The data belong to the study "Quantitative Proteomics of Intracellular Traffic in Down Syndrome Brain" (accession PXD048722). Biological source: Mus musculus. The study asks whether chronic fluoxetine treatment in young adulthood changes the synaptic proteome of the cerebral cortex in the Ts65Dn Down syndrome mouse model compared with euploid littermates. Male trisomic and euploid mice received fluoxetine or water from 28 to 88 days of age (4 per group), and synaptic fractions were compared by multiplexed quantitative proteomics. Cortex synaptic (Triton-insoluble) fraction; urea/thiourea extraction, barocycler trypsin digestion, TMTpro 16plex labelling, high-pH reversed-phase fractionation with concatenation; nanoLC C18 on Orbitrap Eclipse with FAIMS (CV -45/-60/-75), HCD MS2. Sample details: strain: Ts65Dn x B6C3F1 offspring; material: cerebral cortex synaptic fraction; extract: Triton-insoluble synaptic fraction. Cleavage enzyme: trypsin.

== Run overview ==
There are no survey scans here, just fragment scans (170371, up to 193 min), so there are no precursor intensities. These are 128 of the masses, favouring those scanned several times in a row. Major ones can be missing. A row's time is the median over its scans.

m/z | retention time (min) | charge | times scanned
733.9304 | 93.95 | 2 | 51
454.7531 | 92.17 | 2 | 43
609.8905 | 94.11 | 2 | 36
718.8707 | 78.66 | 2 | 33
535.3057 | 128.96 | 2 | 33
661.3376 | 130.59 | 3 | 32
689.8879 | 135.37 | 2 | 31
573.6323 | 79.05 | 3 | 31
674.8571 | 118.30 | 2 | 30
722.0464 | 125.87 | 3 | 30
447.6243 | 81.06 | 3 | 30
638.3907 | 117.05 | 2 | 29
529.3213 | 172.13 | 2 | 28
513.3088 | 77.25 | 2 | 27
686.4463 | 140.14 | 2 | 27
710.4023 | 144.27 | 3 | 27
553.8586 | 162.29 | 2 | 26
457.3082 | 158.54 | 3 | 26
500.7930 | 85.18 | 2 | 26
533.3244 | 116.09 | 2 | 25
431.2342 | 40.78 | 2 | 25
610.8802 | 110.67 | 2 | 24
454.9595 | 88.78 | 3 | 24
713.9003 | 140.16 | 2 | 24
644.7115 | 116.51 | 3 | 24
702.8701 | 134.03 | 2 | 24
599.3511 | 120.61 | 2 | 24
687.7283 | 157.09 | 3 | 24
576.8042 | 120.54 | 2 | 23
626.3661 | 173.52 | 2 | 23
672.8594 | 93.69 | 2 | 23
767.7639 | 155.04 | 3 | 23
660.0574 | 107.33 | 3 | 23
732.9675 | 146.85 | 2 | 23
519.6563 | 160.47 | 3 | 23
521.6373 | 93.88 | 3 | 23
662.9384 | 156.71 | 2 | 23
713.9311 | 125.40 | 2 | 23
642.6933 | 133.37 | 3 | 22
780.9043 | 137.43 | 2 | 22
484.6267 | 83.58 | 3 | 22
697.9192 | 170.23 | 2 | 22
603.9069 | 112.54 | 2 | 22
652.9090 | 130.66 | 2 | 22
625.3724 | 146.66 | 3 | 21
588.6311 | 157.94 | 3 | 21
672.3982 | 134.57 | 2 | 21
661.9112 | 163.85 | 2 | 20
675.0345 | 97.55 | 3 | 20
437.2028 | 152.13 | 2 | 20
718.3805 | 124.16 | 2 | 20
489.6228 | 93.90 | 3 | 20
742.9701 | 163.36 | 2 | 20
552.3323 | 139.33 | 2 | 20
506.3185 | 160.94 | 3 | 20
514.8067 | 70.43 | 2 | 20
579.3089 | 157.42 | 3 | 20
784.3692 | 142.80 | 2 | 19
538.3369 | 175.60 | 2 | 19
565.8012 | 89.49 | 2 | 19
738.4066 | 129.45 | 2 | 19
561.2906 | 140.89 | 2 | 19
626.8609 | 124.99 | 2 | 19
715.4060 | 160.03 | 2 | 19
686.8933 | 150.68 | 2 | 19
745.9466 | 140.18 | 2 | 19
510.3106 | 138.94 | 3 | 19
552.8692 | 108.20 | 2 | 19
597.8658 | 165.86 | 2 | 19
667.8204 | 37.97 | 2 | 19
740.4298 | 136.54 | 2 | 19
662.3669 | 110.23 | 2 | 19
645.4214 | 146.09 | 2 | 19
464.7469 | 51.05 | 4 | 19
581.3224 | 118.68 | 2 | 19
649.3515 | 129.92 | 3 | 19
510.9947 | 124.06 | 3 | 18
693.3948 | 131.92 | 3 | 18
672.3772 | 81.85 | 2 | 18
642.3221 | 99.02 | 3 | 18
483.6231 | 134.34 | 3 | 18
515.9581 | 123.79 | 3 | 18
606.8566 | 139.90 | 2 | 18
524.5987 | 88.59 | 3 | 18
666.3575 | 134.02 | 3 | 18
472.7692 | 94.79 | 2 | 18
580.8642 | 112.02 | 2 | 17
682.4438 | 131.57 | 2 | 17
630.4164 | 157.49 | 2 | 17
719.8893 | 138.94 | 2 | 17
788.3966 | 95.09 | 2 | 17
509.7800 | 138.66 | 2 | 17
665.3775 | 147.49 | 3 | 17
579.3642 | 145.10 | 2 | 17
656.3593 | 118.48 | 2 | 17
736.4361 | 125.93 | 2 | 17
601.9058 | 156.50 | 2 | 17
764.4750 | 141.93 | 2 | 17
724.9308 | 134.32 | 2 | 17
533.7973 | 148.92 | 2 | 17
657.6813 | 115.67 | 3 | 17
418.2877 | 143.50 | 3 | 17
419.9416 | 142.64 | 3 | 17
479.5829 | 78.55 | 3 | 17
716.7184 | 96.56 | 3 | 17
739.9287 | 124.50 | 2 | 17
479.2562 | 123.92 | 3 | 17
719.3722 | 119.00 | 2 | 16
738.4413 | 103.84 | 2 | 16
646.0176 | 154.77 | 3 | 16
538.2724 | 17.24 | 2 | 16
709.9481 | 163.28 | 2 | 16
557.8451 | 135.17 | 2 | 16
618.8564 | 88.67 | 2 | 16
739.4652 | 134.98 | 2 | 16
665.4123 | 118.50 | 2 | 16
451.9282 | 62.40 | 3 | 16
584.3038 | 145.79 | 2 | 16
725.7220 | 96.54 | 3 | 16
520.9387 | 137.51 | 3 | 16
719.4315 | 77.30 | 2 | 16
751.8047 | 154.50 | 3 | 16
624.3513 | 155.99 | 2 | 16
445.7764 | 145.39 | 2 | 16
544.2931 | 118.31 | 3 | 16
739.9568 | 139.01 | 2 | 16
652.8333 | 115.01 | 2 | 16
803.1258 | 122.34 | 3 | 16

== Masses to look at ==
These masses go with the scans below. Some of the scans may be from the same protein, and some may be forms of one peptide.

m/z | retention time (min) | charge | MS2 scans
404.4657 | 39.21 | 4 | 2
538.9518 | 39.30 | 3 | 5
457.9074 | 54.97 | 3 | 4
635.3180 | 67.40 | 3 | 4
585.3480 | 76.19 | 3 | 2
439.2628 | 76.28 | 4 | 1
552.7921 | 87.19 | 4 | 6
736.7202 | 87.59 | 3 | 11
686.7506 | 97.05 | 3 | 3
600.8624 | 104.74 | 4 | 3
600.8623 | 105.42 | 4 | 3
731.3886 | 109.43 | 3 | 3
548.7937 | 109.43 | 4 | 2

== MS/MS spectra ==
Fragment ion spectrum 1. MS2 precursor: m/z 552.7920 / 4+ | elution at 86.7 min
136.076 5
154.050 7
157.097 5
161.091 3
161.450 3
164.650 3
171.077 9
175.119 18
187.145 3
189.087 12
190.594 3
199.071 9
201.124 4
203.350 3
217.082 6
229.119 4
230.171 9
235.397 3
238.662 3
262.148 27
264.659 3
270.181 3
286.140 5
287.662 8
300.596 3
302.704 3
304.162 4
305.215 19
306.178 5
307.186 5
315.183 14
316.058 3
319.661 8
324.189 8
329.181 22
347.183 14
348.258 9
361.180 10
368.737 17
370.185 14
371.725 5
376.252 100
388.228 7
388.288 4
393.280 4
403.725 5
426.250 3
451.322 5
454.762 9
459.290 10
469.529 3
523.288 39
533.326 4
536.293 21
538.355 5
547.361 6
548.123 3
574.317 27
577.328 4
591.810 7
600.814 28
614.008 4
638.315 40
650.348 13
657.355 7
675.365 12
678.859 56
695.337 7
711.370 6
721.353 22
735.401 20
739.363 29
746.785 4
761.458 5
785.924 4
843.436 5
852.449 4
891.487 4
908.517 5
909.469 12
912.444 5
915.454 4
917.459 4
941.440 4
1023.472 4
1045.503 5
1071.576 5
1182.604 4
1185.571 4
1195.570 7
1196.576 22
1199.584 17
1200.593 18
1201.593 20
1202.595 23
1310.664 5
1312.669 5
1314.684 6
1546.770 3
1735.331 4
Annotated peaks: {"y1 +R": 175.119, "y2 +E": 304.162, "y3²⁺ +K[+304.2071]": 368.737, "y4²⁺ +D": 426.250, "y5 +G": 908.517, "y5²⁺": 454.762, "y6 +Y": 1071.576, "y6²⁺": 536.293, "y7²⁺ +E": 600.814, "y8²⁺ +V": 650.348, "y9²⁺ +G": 678.859, "y10²⁺ +L": 735.401, "y11²⁺ +T": 785.924, "y12²⁺ +D": 843.436, "b1 +[+304.2071]-A": 376.252, "b2 +M[+15.9949]": 523.288, "b3 +D": 638.315, "b4 +T": 739.363, "b5 +L": 852.449, "b6 +G": 909.469, "y5-NH3": 891.487, "y7-H2O": 1182.604, "y7-H2O²⁺": 591.810, "b2-CH4SO": 459.290, "b3-CH4SO": 574.317, "b4-CH4SO": 675.365, "b4-H2O": 721.353, "a1": 348.258, "a4": 711.370, "GV internal": 157.097, "DT-CO internal": 189.087, "DT-H2O internal": 199.071, "VE-CO internal": 201.124, "DT internal": 217.082, "VE internal": 229.119, "LGV internal": 270.181, "GVE internal": 286.140, "Y immonium": 136.076, "whole tag": 305.215}
Sequence: [+304.2071]-AM[+15.9949]DTLGVEYGDK[+304.2071]ER
Probability: 0.99
Other candidates: none
Protein: Guanine nucleotide-binding protein G(o) subunit alpha (Gnao1, P18872)

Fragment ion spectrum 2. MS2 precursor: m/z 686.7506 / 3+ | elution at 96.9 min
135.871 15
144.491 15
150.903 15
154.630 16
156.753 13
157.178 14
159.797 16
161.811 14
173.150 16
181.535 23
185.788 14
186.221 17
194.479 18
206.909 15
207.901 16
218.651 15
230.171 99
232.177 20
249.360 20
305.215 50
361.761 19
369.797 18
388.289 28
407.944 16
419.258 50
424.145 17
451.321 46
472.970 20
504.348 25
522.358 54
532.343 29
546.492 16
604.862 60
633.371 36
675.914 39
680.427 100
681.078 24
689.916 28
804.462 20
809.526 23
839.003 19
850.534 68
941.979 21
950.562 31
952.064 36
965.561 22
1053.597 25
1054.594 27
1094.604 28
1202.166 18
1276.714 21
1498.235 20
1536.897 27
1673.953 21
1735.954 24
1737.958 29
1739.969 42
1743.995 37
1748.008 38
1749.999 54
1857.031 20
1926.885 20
Annotated peaks: {"y1 +K[+304.2071]": 451.321, "y2 +A": 522.358, "y4 +SA": 680.427, "y6 +GI": 850.534, "y7 +D": 965.561, "y8 +E": 1094.604, "b1 +[+304.2071]-N": 419.258, "b2 +L": 532.343, "b5²⁺ +K[+304.2071]ED": 604.862, "b6²⁺ +G": 633.371, "b7²⁺ +I": 689.916, "b9 +SA": 1536.897, "b10²⁺ +A": 804.462, "a2": 504.348, "parent-NH3³⁺": 681.078, "whole tag": 305.215}
Sequence: [+304.2071]-NLK[+304.2071]EDGISAAK[+304.2071]
Probability: 0.99
Other candidates: none
Protein: Guanine nucleotide-binding protein G(o) subunit alpha (Gnao1, P18872)

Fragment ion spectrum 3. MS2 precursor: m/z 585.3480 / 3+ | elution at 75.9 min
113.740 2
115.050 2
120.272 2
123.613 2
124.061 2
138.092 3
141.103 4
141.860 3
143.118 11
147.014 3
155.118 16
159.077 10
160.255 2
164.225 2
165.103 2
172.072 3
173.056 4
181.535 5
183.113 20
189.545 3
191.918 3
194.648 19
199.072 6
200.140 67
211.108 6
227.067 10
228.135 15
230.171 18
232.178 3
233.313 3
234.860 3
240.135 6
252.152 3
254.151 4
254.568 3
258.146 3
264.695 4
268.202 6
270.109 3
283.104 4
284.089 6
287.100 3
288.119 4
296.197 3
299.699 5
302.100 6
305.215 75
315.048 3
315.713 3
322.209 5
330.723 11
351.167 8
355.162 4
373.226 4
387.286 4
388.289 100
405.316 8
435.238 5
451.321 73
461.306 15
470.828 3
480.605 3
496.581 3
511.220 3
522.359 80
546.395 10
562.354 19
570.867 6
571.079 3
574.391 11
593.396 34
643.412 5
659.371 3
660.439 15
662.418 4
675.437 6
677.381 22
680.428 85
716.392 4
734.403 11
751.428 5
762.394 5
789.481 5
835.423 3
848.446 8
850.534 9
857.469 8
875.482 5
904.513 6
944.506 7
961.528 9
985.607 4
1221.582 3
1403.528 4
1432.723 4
Relative to scan 2, this peptide measures about 304.21 Da lighter. The peaks in common include scan 2's y1, y2, y4 and y6. Shifted by that mass: that scan's b2 to 228.135.
Annotated peaks: {"y1 +K[+304.2071]": 451.321, "y2 +A": 522.359, "y3 +A": 593.396, "y4 +S": 680.428, "y6 +GI": 850.534, "b2 +NL": 228.135, "b3 +K[+304.2071]": 660.439, "b3²⁺": 330.723, "b4 +E": 789.481, "b5 +D": 904.513, "b6 +G": 961.528, "y4-H2O": 662.418, "b2-NH3": 211.108, "b3-NH3": 643.412, "b3-NH3²⁺": 322.209, "b6-NH3": 944.506, "a2": 200.140, "SA internal": 159.077, "DG internal": 173.056, "GIS-H2O internal": 240.135, "GIS internal": 258.146, "EDG-H2O internal": 284.089, "EDG internal": 302.100, "LK[+304.2071] internal": 546.395, "K[+304.2071]E internal": 562.354, "K[+304.2071]ED-H2O internal": 659.371, "LK[+304.2071]E internal": 675.437, "K[+304.2071]ED internal": 677.381, "K[+304.2071]EDG internal": 734.403, "whole tag": 305.215}
Sequence: NLK[+304.2071]EDGISAAK[+304.2071]
Probability: 0.99
Other candidates: none
Protein: Guanine nucleotide-binding protein G(o) subunit alpha (Gnao1, P18872)

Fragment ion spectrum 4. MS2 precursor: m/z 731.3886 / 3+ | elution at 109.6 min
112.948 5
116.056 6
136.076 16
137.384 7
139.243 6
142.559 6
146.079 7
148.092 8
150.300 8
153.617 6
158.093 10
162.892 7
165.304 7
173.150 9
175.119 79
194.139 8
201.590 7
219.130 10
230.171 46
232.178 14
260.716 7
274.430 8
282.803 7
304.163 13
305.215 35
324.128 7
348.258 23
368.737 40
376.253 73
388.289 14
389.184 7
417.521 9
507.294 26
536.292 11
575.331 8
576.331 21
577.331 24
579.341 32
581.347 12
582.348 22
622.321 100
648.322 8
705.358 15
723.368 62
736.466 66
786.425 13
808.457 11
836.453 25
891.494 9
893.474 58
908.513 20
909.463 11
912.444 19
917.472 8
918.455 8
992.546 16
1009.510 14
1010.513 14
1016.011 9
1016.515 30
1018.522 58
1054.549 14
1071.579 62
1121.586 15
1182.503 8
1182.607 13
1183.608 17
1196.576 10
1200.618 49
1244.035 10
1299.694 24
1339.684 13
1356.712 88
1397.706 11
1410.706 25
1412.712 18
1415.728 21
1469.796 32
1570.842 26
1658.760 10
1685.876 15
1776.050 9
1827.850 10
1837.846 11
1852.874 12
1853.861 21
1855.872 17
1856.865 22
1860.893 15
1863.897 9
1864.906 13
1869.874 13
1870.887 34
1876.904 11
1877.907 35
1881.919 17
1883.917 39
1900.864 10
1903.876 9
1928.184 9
Relative to scan 1, this peptide measures about 15.99 Da lighter. The peaks in common include scan 1's b1, y1, y2, y3²⁺, y5, y6 and y6²⁺. Moved by the same mass: that scan's b2 to 507.294, b3 to 622.321, b4 to 723.368, b5 to 836.453, b6 to 893.474.
Annotated peaks: {"y1 +R": 175.119, "y2 +E": 304.163, "y3 +K[+304.2071]": 736.466, "y3²⁺": 368.737, "y5 +GD": 908.513, "y6 +Y": 1071.579, "y6²⁺": 536.292, "y7 +E": 1200.618, "y8 +V": 1299.694, "y9 +G": 1356.712, "y10 +L": 1469.796, "y11 +T": 1570.842, "y12 +D": 1685.876, "b1 +[+304.2071]-A": 376.253, "b2 +M": 507.294, "b3 +D": 622.321, "b4 +T": 723.368, "b5 +L": 836.453, "b6 +G": 893.474, "b7 +V": 992.546, "b8 +E": 1121.586, "y1-NH3": 158.093, "y5-NH3": 891.494, "y6-NH3": 1054.549, "y7-H2O": 1182.607, "y9-NH3": 1339.684, "b4-H2O": 705.358, "a1": 348.258, "a5": 808.457, "Y immonium": 136.076, "whole tag": 305.215, "y7-H2O isotope": 1183.608}
Sequence: [+304.2071]-AMDTLGVEYGDK[+304.2071]ER
Probability: 0.99
Other candidates: none
Protein: Guanine nucleotide-binding protein G(o) subunit alpha (Gnao1, P18872)

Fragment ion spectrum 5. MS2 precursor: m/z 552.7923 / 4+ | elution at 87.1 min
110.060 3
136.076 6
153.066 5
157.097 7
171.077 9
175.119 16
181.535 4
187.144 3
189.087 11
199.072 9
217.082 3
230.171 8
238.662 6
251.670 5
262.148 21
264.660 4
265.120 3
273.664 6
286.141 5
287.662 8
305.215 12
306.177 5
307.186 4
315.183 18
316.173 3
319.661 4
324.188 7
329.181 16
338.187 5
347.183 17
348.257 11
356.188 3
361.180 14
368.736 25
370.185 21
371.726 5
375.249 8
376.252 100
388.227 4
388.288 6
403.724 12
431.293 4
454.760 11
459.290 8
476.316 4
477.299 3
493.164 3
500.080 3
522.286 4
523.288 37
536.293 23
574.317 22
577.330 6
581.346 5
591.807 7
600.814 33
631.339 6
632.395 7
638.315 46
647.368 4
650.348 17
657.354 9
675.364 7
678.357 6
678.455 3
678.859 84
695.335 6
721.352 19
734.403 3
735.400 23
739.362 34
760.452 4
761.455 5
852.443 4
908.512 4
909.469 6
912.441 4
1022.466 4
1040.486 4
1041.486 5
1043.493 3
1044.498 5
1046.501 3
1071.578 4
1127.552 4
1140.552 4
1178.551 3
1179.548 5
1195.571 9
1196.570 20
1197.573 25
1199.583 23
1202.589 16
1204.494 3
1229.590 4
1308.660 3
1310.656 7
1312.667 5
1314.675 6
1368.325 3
Same precursor as scan 1 and at about the same time. Recurring here: that scan's y5, y5²⁺, y6, y6²⁺, y7²⁺, y8²⁺, y9²⁺ and y10²⁺.
Annotated peaks: {"y1 +R": 175.119, "y3²⁺ +K[+304.2071]E": 368.736, "y5 +GD": 908.512, "y5²⁺": 454.760, "y6 +Y": 1071.578, "y6²⁺": 536.293, "y7²⁺ +E": 600.814, "y8²⁺ +V": 650.348, "y9²⁺ +G": 678.859, "y10²⁺ +L": 735.400, "b1 +[+304.2071]-A": 376.252, "b2 +M[+15.9949]": 523.288, "b3 +D": 638.315, "b4 +T": 739.362, "b5 +L": 852.443, "b6 +G": 909.469, "y7-H2O²⁺": 591.807, "b2-CH4SO": 459.290, "b3-CH4SO": 574.317, "b4-CH4SO": 675.364, "b4-H2O": 721.352, "a1": 348.257, "GV internal": 157.097, "DT-CO internal": 189.087, "DT-H2O internal": 199.072, "DT internal": 217.082, "GVE internal": 286.141, "GDK[+304.2071]E internal": 734.403, "Y immonium": 136.076, "whole tag": 305.215}
Sequence: [+304.2071]-AM[+15.9949]DTLGVEYGDK[+304.2071]ER
Probability: 0.99
Other candidates: none
Protein: Guanine nucleotide-binding protein G(o) subunit alpha (Gnao1, P18872)

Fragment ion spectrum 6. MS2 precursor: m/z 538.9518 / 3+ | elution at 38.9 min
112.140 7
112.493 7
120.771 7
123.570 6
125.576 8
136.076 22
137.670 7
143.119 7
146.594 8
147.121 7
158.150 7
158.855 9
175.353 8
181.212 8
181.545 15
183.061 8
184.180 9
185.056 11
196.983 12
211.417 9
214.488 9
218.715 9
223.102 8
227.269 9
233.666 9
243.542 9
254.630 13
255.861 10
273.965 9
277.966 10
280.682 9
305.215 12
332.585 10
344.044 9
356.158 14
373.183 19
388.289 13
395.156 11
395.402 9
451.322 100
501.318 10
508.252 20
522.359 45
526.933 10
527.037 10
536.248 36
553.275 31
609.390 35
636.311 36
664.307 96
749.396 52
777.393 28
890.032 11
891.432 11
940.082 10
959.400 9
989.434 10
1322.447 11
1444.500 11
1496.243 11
Annotated peaks: {"y1 +K[+304.2071]": 451.322, "y2 +A": 522.359, "y3 +S": 609.390, "b3 +SRE": 373.183, "b4 +Y": 536.248, "b5 +Q": 664.307, "b6 +L": 777.393, "b7 +N": 891.432, "b3-NH3": 356.158, "b8-NH3": 989.434, "a4": 508.252, "a5": 636.311, "a6": 749.396, "Y immonium": 136.076, "whole tag": 305.215}
Sequence: SREYQLNDSAK[+304.2071]
Probability: 0.99
Other candidates: none
Protein: Guanine nucleotide-binding protein G(o) subunit alpha (Gnao1, P18872)

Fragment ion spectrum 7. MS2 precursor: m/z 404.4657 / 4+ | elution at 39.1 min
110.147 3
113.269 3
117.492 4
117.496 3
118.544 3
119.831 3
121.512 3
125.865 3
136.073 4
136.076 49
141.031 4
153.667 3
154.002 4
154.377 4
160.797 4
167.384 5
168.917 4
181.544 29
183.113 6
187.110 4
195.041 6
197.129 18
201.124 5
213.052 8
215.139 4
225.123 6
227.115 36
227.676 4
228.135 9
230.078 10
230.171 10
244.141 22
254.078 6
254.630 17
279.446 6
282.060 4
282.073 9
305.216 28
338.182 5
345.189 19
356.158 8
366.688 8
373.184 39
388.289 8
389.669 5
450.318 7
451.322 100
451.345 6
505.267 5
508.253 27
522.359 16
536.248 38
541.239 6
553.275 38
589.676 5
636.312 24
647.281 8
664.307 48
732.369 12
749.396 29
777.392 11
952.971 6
Same neutral mass as scan 6, at another charge and at about the same time. The peaks in common include that scan's b3, b4, b5, b6, y1 and y2.
Annotated peaks: {"y1 +K[+304.2071]": 451.322, "y2 +A": 522.359, "b2 +SR": 244.141, "b3 +E": 373.184, "b4 +Y": 536.248, "b5 +Q": 664.307, "b6 +L": 777.392, "b2-NH3": 227.115, "b3-NH3": 356.158, "b5-NH3": 647.281, "a3": 345.189, "a4": 508.253, "a5": 636.312, "a6": 749.396, "LN internal": 228.135, "ND internal": 230.078, "Y immonium": 136.076, "whole tag": 305.216}
Sequence: SREYQLNDSAK[+304.2071]
Probability: 0.99
Other candidates: none
Protein: Guanine nucleotide-binding protein G(o) subunit alpha (Gnao1, P18872)

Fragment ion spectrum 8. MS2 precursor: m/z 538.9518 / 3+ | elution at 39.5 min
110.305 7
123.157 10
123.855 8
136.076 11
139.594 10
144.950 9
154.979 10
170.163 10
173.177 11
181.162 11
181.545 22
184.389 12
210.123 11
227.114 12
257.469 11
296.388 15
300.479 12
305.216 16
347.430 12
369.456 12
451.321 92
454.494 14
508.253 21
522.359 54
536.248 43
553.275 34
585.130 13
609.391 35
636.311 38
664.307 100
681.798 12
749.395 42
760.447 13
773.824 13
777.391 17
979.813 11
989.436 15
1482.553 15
The same precursor as scan 6. Shared peaks include that scan's b4, b5, b6, y1, y2 and y3.
Annotated peaks: {"y1 +K[+304.2071]": 451.321, "y2 +A": 522.359, "y3 +S": 609.391, "b4": 536.248, "b5 +Q": 664.307, "b6 +L": 777.391, "b2-NH3": 227.114, "b8-NH3": 989.436, "a4": 508.253, "a5": 636.311, "a6": 749.395, "Y immonium": 136.076, "whole tag": 305.216}
Sequence: SREYQLNDSAK[+304.2071]
Probability: 0.99
Other candidates: none
Protein: Guanine nucleotide-binding protein G(o) subunit alpha (Gnao1, P18872)

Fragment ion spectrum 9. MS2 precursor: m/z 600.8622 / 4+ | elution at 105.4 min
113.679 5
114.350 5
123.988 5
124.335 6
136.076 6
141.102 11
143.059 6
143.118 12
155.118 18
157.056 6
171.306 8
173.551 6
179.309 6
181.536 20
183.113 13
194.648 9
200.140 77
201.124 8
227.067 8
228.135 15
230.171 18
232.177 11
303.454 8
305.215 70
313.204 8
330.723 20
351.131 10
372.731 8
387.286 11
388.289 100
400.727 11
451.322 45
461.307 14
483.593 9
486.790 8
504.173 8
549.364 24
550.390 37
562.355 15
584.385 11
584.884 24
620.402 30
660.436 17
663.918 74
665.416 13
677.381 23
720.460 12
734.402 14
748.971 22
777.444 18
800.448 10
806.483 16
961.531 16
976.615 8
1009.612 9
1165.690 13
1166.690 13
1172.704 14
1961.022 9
Relative to scan 3, this peptide measures about 646.40 Da heavier. Shared peaks include that scan's b2, b3, b3²⁺, b6 and y1.
Annotated peaks: {"y1 +K[+304.2071]": 451.322, "y2 +V": 550.390, "y3 +D": 665.416, "y4²⁺ +K[+304.2071]": 549.364, "y5²⁺ +A": 584.884, "y6²⁺ +A": 620.402, "y7²⁺ +S": 663.918, "y8²⁺ +I": 720.460, "y9²⁺ +G": 748.971, "y10²⁺ +D": 806.483, "b2 +NL": 228.135, "b3 +K[+304.2071]": 660.436, "b3²⁺": 330.723, "b6 +EDG": 961.531, "a2": 200.140, "IS-H2O internal": 183.113, "IS internal": 201.124, "K[+304.2071]E internal": 562.355, "K[+304.2071]ED internal": 677.381, "K[+304.2071]EDG internal": 734.402, "whole tag": 305.215}
Sequence: NLK[+304.2071]EDGISAAK[+304.2071]DVK[+304.2071]
Probability: 0.99
Other candidates: none
Protein: Guanine nucleotide-binding protein G(o) subunit alpha (Gnao1, P18872)

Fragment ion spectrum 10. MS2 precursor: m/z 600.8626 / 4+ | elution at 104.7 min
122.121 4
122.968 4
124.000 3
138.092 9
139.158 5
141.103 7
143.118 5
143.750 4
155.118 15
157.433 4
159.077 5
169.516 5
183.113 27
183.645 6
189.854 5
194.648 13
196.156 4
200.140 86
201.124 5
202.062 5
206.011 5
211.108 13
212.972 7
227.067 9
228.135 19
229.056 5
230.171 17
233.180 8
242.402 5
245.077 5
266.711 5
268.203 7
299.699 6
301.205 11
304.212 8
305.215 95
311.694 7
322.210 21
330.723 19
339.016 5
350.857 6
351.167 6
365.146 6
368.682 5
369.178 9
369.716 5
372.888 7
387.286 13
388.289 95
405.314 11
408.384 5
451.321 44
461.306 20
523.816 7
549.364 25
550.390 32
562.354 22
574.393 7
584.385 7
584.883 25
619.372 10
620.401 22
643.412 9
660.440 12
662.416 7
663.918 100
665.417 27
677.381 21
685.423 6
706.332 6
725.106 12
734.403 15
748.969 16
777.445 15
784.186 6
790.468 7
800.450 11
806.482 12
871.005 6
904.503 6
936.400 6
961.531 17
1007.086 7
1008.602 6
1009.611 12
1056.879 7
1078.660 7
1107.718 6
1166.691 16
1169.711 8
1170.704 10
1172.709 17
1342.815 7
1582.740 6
Same precursor as scan 9. Recurring here: scan 9's y2, y3, y4²⁺, y5²⁺, y6²⁺, y7²⁺, y9²⁺ and y10²⁺.
Annotated peaks: {"y1 +K[+304.2071]": 451.321, "y2 +V": 550.390, "y3 +D": 665.417, "y4²⁺ +K[+304.2071]": 549.364, "y5²⁺ +A": 584.883, "y6²⁺ +A": 620.401, "y7²⁺ +S": 663.918, "y9²⁺ +GI": 748.969, "y10²⁺ +D": 806.482, "y11²⁺ +E": 871.005, "y12³⁺ +K[+304.2071]": 725.106, "b2 +NL": 228.135, "b3 +K[+304.2071]": 660.440, "b3²⁺": 330.723, "b5 +ED": 904.503, "b6 +G": 961.531, "b2-NH3": 211.108, "b3-NH3": 643.412, "b3-NH3²⁺": 322.210, "a2": 200.140, "SA internal": 159.077, "IS-H2O internal": 183.113, "IS internal": 201.124, "ED-H2O internal": 227.067, "ED internal": 245.077, "K[+304.2071]E internal": 562.354, "AK[+304.2071]D internal": 619.372, "SAAK[+304.2071] internal": 662.416, "K[+304.2071]ED internal": 677.381, "K[+304.2071]EDG internal": 734.403, "LK[+304.2071]ED internal": 790.468, "whole tag": 305.215}
Sequence: NLK[+304.2071]EDGISAAK[+304.2071]DVK[+304.2071]
Probability: 0.99
Other candidates: none
Protein: Guanine nucleotide-binding protein G(o) subunit alpha (Gnao1, P18872)

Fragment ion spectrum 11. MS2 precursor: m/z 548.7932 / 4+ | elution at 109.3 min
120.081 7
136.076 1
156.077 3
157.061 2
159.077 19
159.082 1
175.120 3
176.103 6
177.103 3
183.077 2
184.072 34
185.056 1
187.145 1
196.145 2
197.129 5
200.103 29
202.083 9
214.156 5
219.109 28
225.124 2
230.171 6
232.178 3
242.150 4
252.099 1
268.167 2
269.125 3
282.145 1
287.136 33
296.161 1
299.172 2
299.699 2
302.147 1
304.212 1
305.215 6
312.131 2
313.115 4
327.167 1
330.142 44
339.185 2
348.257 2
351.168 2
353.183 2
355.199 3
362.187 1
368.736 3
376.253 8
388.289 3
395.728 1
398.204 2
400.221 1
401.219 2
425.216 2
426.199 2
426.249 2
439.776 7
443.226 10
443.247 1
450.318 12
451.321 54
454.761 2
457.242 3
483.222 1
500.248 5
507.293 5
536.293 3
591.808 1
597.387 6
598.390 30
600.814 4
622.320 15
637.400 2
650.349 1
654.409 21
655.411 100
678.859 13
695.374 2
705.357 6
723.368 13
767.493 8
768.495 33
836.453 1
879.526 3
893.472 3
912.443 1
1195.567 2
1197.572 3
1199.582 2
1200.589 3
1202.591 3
The same neutral mass as scan 4, in a different charge state and at about the same time. Shared peaks include that scan's b2, b3, b4, b5, b6, y1, y3²⁺ and y6²⁺.
Annotated peaks: {"y1 +R": 175.120, "y3²⁺ +K[+304.2071]E": 368.736, "y4²⁺ +D": 426.249, "y5²⁺ +G": 454.761, "y6²⁺ +Y": 536.293, "y7²⁺ +E": 600.814, "y8²⁺ +V": 650.349, "y9²⁺ +G": 678.859, "b1 +[+304.2071]-A": 376.253, "b2 +M": 507.293, "b3 +D": 622.320, "b4 +T": 723.368, "b5 +L": 836.453, "b6 +G": 893.472, "y2-NH3": 287.136, "y7-H2O²⁺": 591.808, "b4-H2O": 705.357, "a1": 348.257, "a4": 695.374, "Y immonium": 136.076, "whole tag": 305.215}
Sequence: [+304.2071]-AMDTLGVEYGDK[+304.2071]ER
Probability: 0.99
Other candidates: none
Protein: Guanine nucleotide-binding protein G(o) subunit alpha (Gnao1, P18872)

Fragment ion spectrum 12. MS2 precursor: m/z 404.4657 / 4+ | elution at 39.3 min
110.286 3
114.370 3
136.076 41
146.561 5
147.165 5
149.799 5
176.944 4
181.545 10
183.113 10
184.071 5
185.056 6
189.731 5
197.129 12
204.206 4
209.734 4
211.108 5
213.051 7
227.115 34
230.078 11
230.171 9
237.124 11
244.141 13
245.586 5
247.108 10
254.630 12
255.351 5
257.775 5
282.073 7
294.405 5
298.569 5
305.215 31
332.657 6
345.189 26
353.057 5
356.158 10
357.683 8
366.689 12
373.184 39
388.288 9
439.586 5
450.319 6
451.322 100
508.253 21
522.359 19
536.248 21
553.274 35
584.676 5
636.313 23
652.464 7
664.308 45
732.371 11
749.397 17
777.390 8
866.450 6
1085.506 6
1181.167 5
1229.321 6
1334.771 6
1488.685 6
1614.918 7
The same precursor as scan 7 and at about the same time. The peaks in common include that scan's b2, b3, b4, b5, b6, y1 and y2.
Annotated peaks: {"y1 +K[+304.2071]": 451.322, "y2 +A": 522.359, "b2 +SR": 244.141, "b3 +E": 373.184, "b4 +Y": 536.248, "b5 +Q": 664.308, "b5²⁺": 332.657, "b6 +L": 777.390, "b2-NH3": 227.115, "b3-NH3": 356.158, "a3": 345.189, "a4": 508.253, "a5": 636.313, "a6": 749.397, "ND internal": 230.078, "Y immonium": 136.076, "whole tag": 305.215}
Sequence: SREYQLNDSAK[+304.2071]
Probability: 0.99
Other candidates: none
Protein: Guanine nucleotide-binding protein G(o) subunit alpha (Gnao1, P18872)

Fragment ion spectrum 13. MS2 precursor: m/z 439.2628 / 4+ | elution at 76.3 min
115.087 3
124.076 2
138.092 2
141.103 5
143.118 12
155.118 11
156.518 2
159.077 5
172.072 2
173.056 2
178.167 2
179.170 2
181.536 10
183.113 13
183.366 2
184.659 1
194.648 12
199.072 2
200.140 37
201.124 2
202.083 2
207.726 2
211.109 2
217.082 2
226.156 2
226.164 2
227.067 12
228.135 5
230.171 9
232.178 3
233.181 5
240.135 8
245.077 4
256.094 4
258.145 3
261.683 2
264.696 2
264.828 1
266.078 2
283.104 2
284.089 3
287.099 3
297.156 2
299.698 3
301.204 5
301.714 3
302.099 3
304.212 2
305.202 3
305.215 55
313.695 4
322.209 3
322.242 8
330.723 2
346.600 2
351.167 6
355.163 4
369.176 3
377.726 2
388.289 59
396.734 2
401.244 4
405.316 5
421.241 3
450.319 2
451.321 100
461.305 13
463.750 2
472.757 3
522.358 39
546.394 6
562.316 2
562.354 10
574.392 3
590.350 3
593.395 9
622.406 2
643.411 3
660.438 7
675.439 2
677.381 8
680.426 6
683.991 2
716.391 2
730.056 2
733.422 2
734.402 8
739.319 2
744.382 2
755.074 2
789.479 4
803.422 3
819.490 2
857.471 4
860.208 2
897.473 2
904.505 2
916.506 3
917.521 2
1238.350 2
The same neutral mass as scan 3, in a different charge state and at about the same time. The peaks in common include that scan's b3, b3²⁺, b4, b5, y1, y2, y3 and y4.
Annotated peaks: {"y1 +K[+304.2071]": 451.321, "y1²⁺": 226.164, "y2 +A": 522.358, "y2²⁺": 261.683, "y3 +A": 593.395, "y4 +S": 680.426, "b2 +NL": 228.135, "b3 +K[+304.2071]": 660.438, "b3²⁺": 330.723, "b4 +E": 789.479, "b5 +D": 904.505, "b2-NH3": 211.109, "b3-NH3": 643.411, "b3-NH3²⁺": 322.209, "b6-NH3²⁺": 472.757, "a2": 200.140, "GIS-H2O internal": 240.135, "GIS internal": 258.145, "EDG-H2O internal": 284.089, "EDG internal": 302.099, "LK[+304.2071]E internal": 675.439, "K[+304.2071]ED internal": 677.381, "K[+304.2071]EDG internal": 734.402, "whole tag": 305.215}
Sequence: NLK[+304.2071]EDGISAAK[+304.2071]
Probability: 0.99
Other candidates: none
Protein: Guanine nucleotide-binding protein G(o) subunit alpha (Gnao1, P18872)

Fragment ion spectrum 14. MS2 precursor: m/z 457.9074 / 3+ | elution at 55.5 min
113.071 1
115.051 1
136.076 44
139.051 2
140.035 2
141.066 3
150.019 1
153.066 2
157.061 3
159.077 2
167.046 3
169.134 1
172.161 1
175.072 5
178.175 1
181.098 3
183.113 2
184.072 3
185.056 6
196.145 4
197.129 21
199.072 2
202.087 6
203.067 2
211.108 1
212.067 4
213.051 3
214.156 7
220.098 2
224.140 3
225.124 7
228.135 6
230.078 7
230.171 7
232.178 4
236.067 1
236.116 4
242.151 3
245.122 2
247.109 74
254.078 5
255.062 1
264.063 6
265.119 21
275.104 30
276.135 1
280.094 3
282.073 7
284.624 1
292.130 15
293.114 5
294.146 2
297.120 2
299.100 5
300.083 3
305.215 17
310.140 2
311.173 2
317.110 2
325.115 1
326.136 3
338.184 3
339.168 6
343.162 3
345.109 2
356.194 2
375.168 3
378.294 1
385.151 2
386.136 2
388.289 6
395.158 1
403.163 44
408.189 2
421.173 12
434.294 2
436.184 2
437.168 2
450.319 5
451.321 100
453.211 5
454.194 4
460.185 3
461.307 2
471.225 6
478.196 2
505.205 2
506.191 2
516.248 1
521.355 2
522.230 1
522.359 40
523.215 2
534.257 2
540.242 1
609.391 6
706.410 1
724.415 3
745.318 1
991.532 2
Relative to scan 6, the neutral mass is about 243.13 Da lighter. The peaks in common include that scan's y1, y2 and y3. Shifted by that mass: that scan's b4 to 293.114 (b2 here), b5 to 421.173 (b3 here), b6 to 534.257 (b4 here).
Annotated peaks: {"y1 +K[+304.2071]": 451.321, "y2 +A": 522.359, "y3 +S": 609.391, "y4 +D": 724.415, "b2 +EY": 293.114, "b3 +Q": 421.173, "b4 +L": 534.257, "y1-NH3": 434.294, "y4-H2O": 706.410, "b2-H2O": 275.104, "b3-H2O": 403.163, "b4-H2O": 516.248, "b6-H2O": 745.318, "a2": 265.119, "SA-H2O internal": 141.066, "SA internal": 159.077, "DS-CO internal": 175.072, "DS-H2O internal": 185.056, "DS internal": 203.067, "QL-CO internal": 214.156, "LN internal": 228.135, "ND internal": 230.078, "QL internal": 242.151, "YQ internal": 292.130, "NDS-H2O internal": 299.100, "NDS internal": 317.110, "LND internal": 343.162, "QLN internal": 356.194, "QLND internal": 471.225, "Y immonium": 136.076, "whole tag": 305.215}
Sequence: EYQLNDSAK[+304.2071]
Probability: 0.99
Other candidates: none
Protein: Guanine nucleotide-binding protein G(o) subunit alpha (Gnao1, P18872)

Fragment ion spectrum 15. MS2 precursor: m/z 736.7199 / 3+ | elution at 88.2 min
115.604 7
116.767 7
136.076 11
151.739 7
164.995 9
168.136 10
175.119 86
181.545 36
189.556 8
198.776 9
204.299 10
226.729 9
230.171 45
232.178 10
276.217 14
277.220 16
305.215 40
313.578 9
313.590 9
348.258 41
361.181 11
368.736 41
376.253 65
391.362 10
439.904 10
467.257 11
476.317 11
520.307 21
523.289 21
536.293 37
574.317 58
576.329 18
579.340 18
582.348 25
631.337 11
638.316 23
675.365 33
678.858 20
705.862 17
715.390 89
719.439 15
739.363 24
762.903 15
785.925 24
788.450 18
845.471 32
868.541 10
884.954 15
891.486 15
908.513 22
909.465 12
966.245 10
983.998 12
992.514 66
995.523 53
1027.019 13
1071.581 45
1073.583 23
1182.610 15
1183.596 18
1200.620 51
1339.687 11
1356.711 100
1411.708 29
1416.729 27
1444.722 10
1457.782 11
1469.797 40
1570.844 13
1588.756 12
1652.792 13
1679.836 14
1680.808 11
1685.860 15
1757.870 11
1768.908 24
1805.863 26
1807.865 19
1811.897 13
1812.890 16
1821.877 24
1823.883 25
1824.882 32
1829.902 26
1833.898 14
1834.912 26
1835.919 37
The same neutral mass as scan 1, in a different charge state. The peaks in common include scan 1's b6, y1, y3²⁺, y5, y6, y6²⁺, y9²⁺ and y11²⁺.
Annotated peaks: {"y1 +R": 175.119, "y3²⁺ +K[+304.2071]E": 368.736, "y5 +GD": 908.513, "y6 +Y": 1071.581, "y6²⁺": 536.293, "y7 +E": 1200.620, "y9 +GV": 1356.711, "y9²⁺": 678.858, "y10 +L": 1469.797, "y11 +T": 1570.844, "y11²⁺": 785.925, "y12 +D": 1685.860, "b1 +[+304.2071]-A": 376.253, "b2 +M[+15.9949]": 523.289, "b3 +D": 638.316, "b4 +T": 739.363, "b6 +LG": 909.465, "y3-NH3": 719.439, "y5-NH3": 891.486, "y7-H2O": 1182.610, "y7-NH3": 1183.596, "y9-NH3": 1339.687, "y13-CH4SO": 1768.908, "b3-CH4SO": 574.317, "b4-CH4SO": 675.365, "b5-CH4SO": 788.450, "b6-CH4SO": 845.471, "b8-CH4SO": 1073.583, "a1": 348.258, "parent-CH4SO³⁺": 715.390, "Y immonium": 136.076, "whole tag": 305.215}
Sequence: [+304.2071]-AM[+15.9949]DTLGVEYGDK[+304.2071]ER
Probability: 0.99
Other candidates: none
Protein: Guanine nucleotide-binding protein G(o) subunit alpha (Gnao1, P18872)

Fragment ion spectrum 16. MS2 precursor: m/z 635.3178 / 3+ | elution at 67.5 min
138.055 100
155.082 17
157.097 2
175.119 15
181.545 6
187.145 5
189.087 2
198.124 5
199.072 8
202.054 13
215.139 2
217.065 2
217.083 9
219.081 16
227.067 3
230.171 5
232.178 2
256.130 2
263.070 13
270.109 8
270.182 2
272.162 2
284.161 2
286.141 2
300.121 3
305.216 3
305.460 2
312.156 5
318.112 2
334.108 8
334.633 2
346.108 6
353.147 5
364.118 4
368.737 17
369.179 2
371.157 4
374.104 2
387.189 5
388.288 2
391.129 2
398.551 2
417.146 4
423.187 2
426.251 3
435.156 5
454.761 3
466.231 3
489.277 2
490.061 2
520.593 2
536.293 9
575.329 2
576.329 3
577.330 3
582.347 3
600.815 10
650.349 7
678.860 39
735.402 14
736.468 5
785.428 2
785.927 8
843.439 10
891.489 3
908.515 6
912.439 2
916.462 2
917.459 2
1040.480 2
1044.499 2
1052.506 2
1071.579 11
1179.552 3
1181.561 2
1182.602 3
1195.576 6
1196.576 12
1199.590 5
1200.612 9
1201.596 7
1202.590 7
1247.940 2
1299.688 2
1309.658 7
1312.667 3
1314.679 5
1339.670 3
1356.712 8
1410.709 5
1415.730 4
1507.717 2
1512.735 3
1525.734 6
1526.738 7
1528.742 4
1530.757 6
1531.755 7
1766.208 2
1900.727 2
Relative to scan 15, this peptide measures about 304.21 Da lighter. Shared peaks include scan 15's y3²⁺, y5, y6, y6²⁺, y7, y9, y9²⁺ and y11²⁺. Moved by the same mass: that scan's b2 to 219.081, b3 to 334.108, b4 to 435.156.
Annotated peaks: {"y1 +R": 175.119, "y3 +K[+304.2071]E": 736.468, "y3²⁺": 368.737, "y4²⁺ +D": 426.251, "y5 +G": 908.515, "y5²⁺": 454.761, "y6 +Y": 1071.579, "y6²⁺": 536.293, "y7 +E": 1200.612, "y7²⁺": 600.815, "y8 +V": 1299.688, "y8²⁺": 650.349, "y9 +G": 1356.712, "y9²⁺": 678.860, "y10²⁺ +L": 735.402, "y11²⁺ +T": 785.927, "y12²⁺ +D": 843.439, "b2 +AM[+15.9949]": 219.081, "b3 +D": 334.108, "b4 +T": 435.156, "y5-NH3": 891.489, "y7-H2O": 1182.602, "b2-CH4SO": 155.082, "b3-CH4SO": 270.109, "b4-CH4SO": 371.157, "b4-H2O": 417.146, "LGV internal": 270.182, "TLG internal": 272.162, "GVE internal": 286.141, "M[+15.9949]DT-H2O internal": 346.108, "M[+15.9949]DT internal": 364.118, "DTLG internal": 387.189, "whole tag": 305.216}
Sequence: AM[+15.9949]DTLGVEYGDK[+304.2071]ER
Probability: 0.99
Other candidates: none
Protein: Guanine nucleotide-binding protein G(o) subunit alpha (Gnao1, P18872)

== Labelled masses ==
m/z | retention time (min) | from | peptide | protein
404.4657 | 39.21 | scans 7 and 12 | SREYQLNDSAK[+304.2071] | Gnao1
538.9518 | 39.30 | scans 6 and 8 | SREYQLNDSAK[+304.2071] | Gnao1
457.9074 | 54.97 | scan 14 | EYQLNDSAK[+304.2071] | Gnao1
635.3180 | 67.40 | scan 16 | AM[+15.9949]DTLGVEYGDK[+304.2071]ER | Gnao1
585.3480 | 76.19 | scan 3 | NLK[+304.2071]EDGISAAK[+304.2071] | Gnao1
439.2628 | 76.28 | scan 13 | NLK[+304.2071]EDGISAAK[+304.2071] | Gnao1
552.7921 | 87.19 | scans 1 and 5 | [+304.2071]-AM[+15.9949]DTLGVEYGDK[+304.2071]ER | Gnao1
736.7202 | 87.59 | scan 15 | [+304.2071]-AM[+15.9949]DTLGVEYGDK[+304.2071]ER | Gnao1
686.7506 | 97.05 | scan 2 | [+304.2071]-NLK[+304.2071]EDGISAAK[+304.2071] | Gnao1
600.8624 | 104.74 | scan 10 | NLK[+304.2071]EDGISAAK[+304.2071]DVK[+304.2071] | Gnao1
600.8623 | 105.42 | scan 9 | NLK[+304.2071]EDGISAAK[+304.2071]DVK[+304.2071] | Gnao1
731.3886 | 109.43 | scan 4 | [+304.2071]-AMDTLGVEYGDK[+304.2071]ER | Gnao1
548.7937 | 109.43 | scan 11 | [+304.2071]-AMDTLGVEYGDK[+304.2071]ER | Gnao1

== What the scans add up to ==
- Scans 1, 2, 3, 4, 5, 6, 7, 8, 9, 10, 11, 12, 13, 14, 15 and 16: 5 peptides of Guanine nucleotide-binding protein G(o) subunit alpha (Gnao1, P18872). These scans cover residues 22-35, 87-100 and 144-154 of its 354 residues.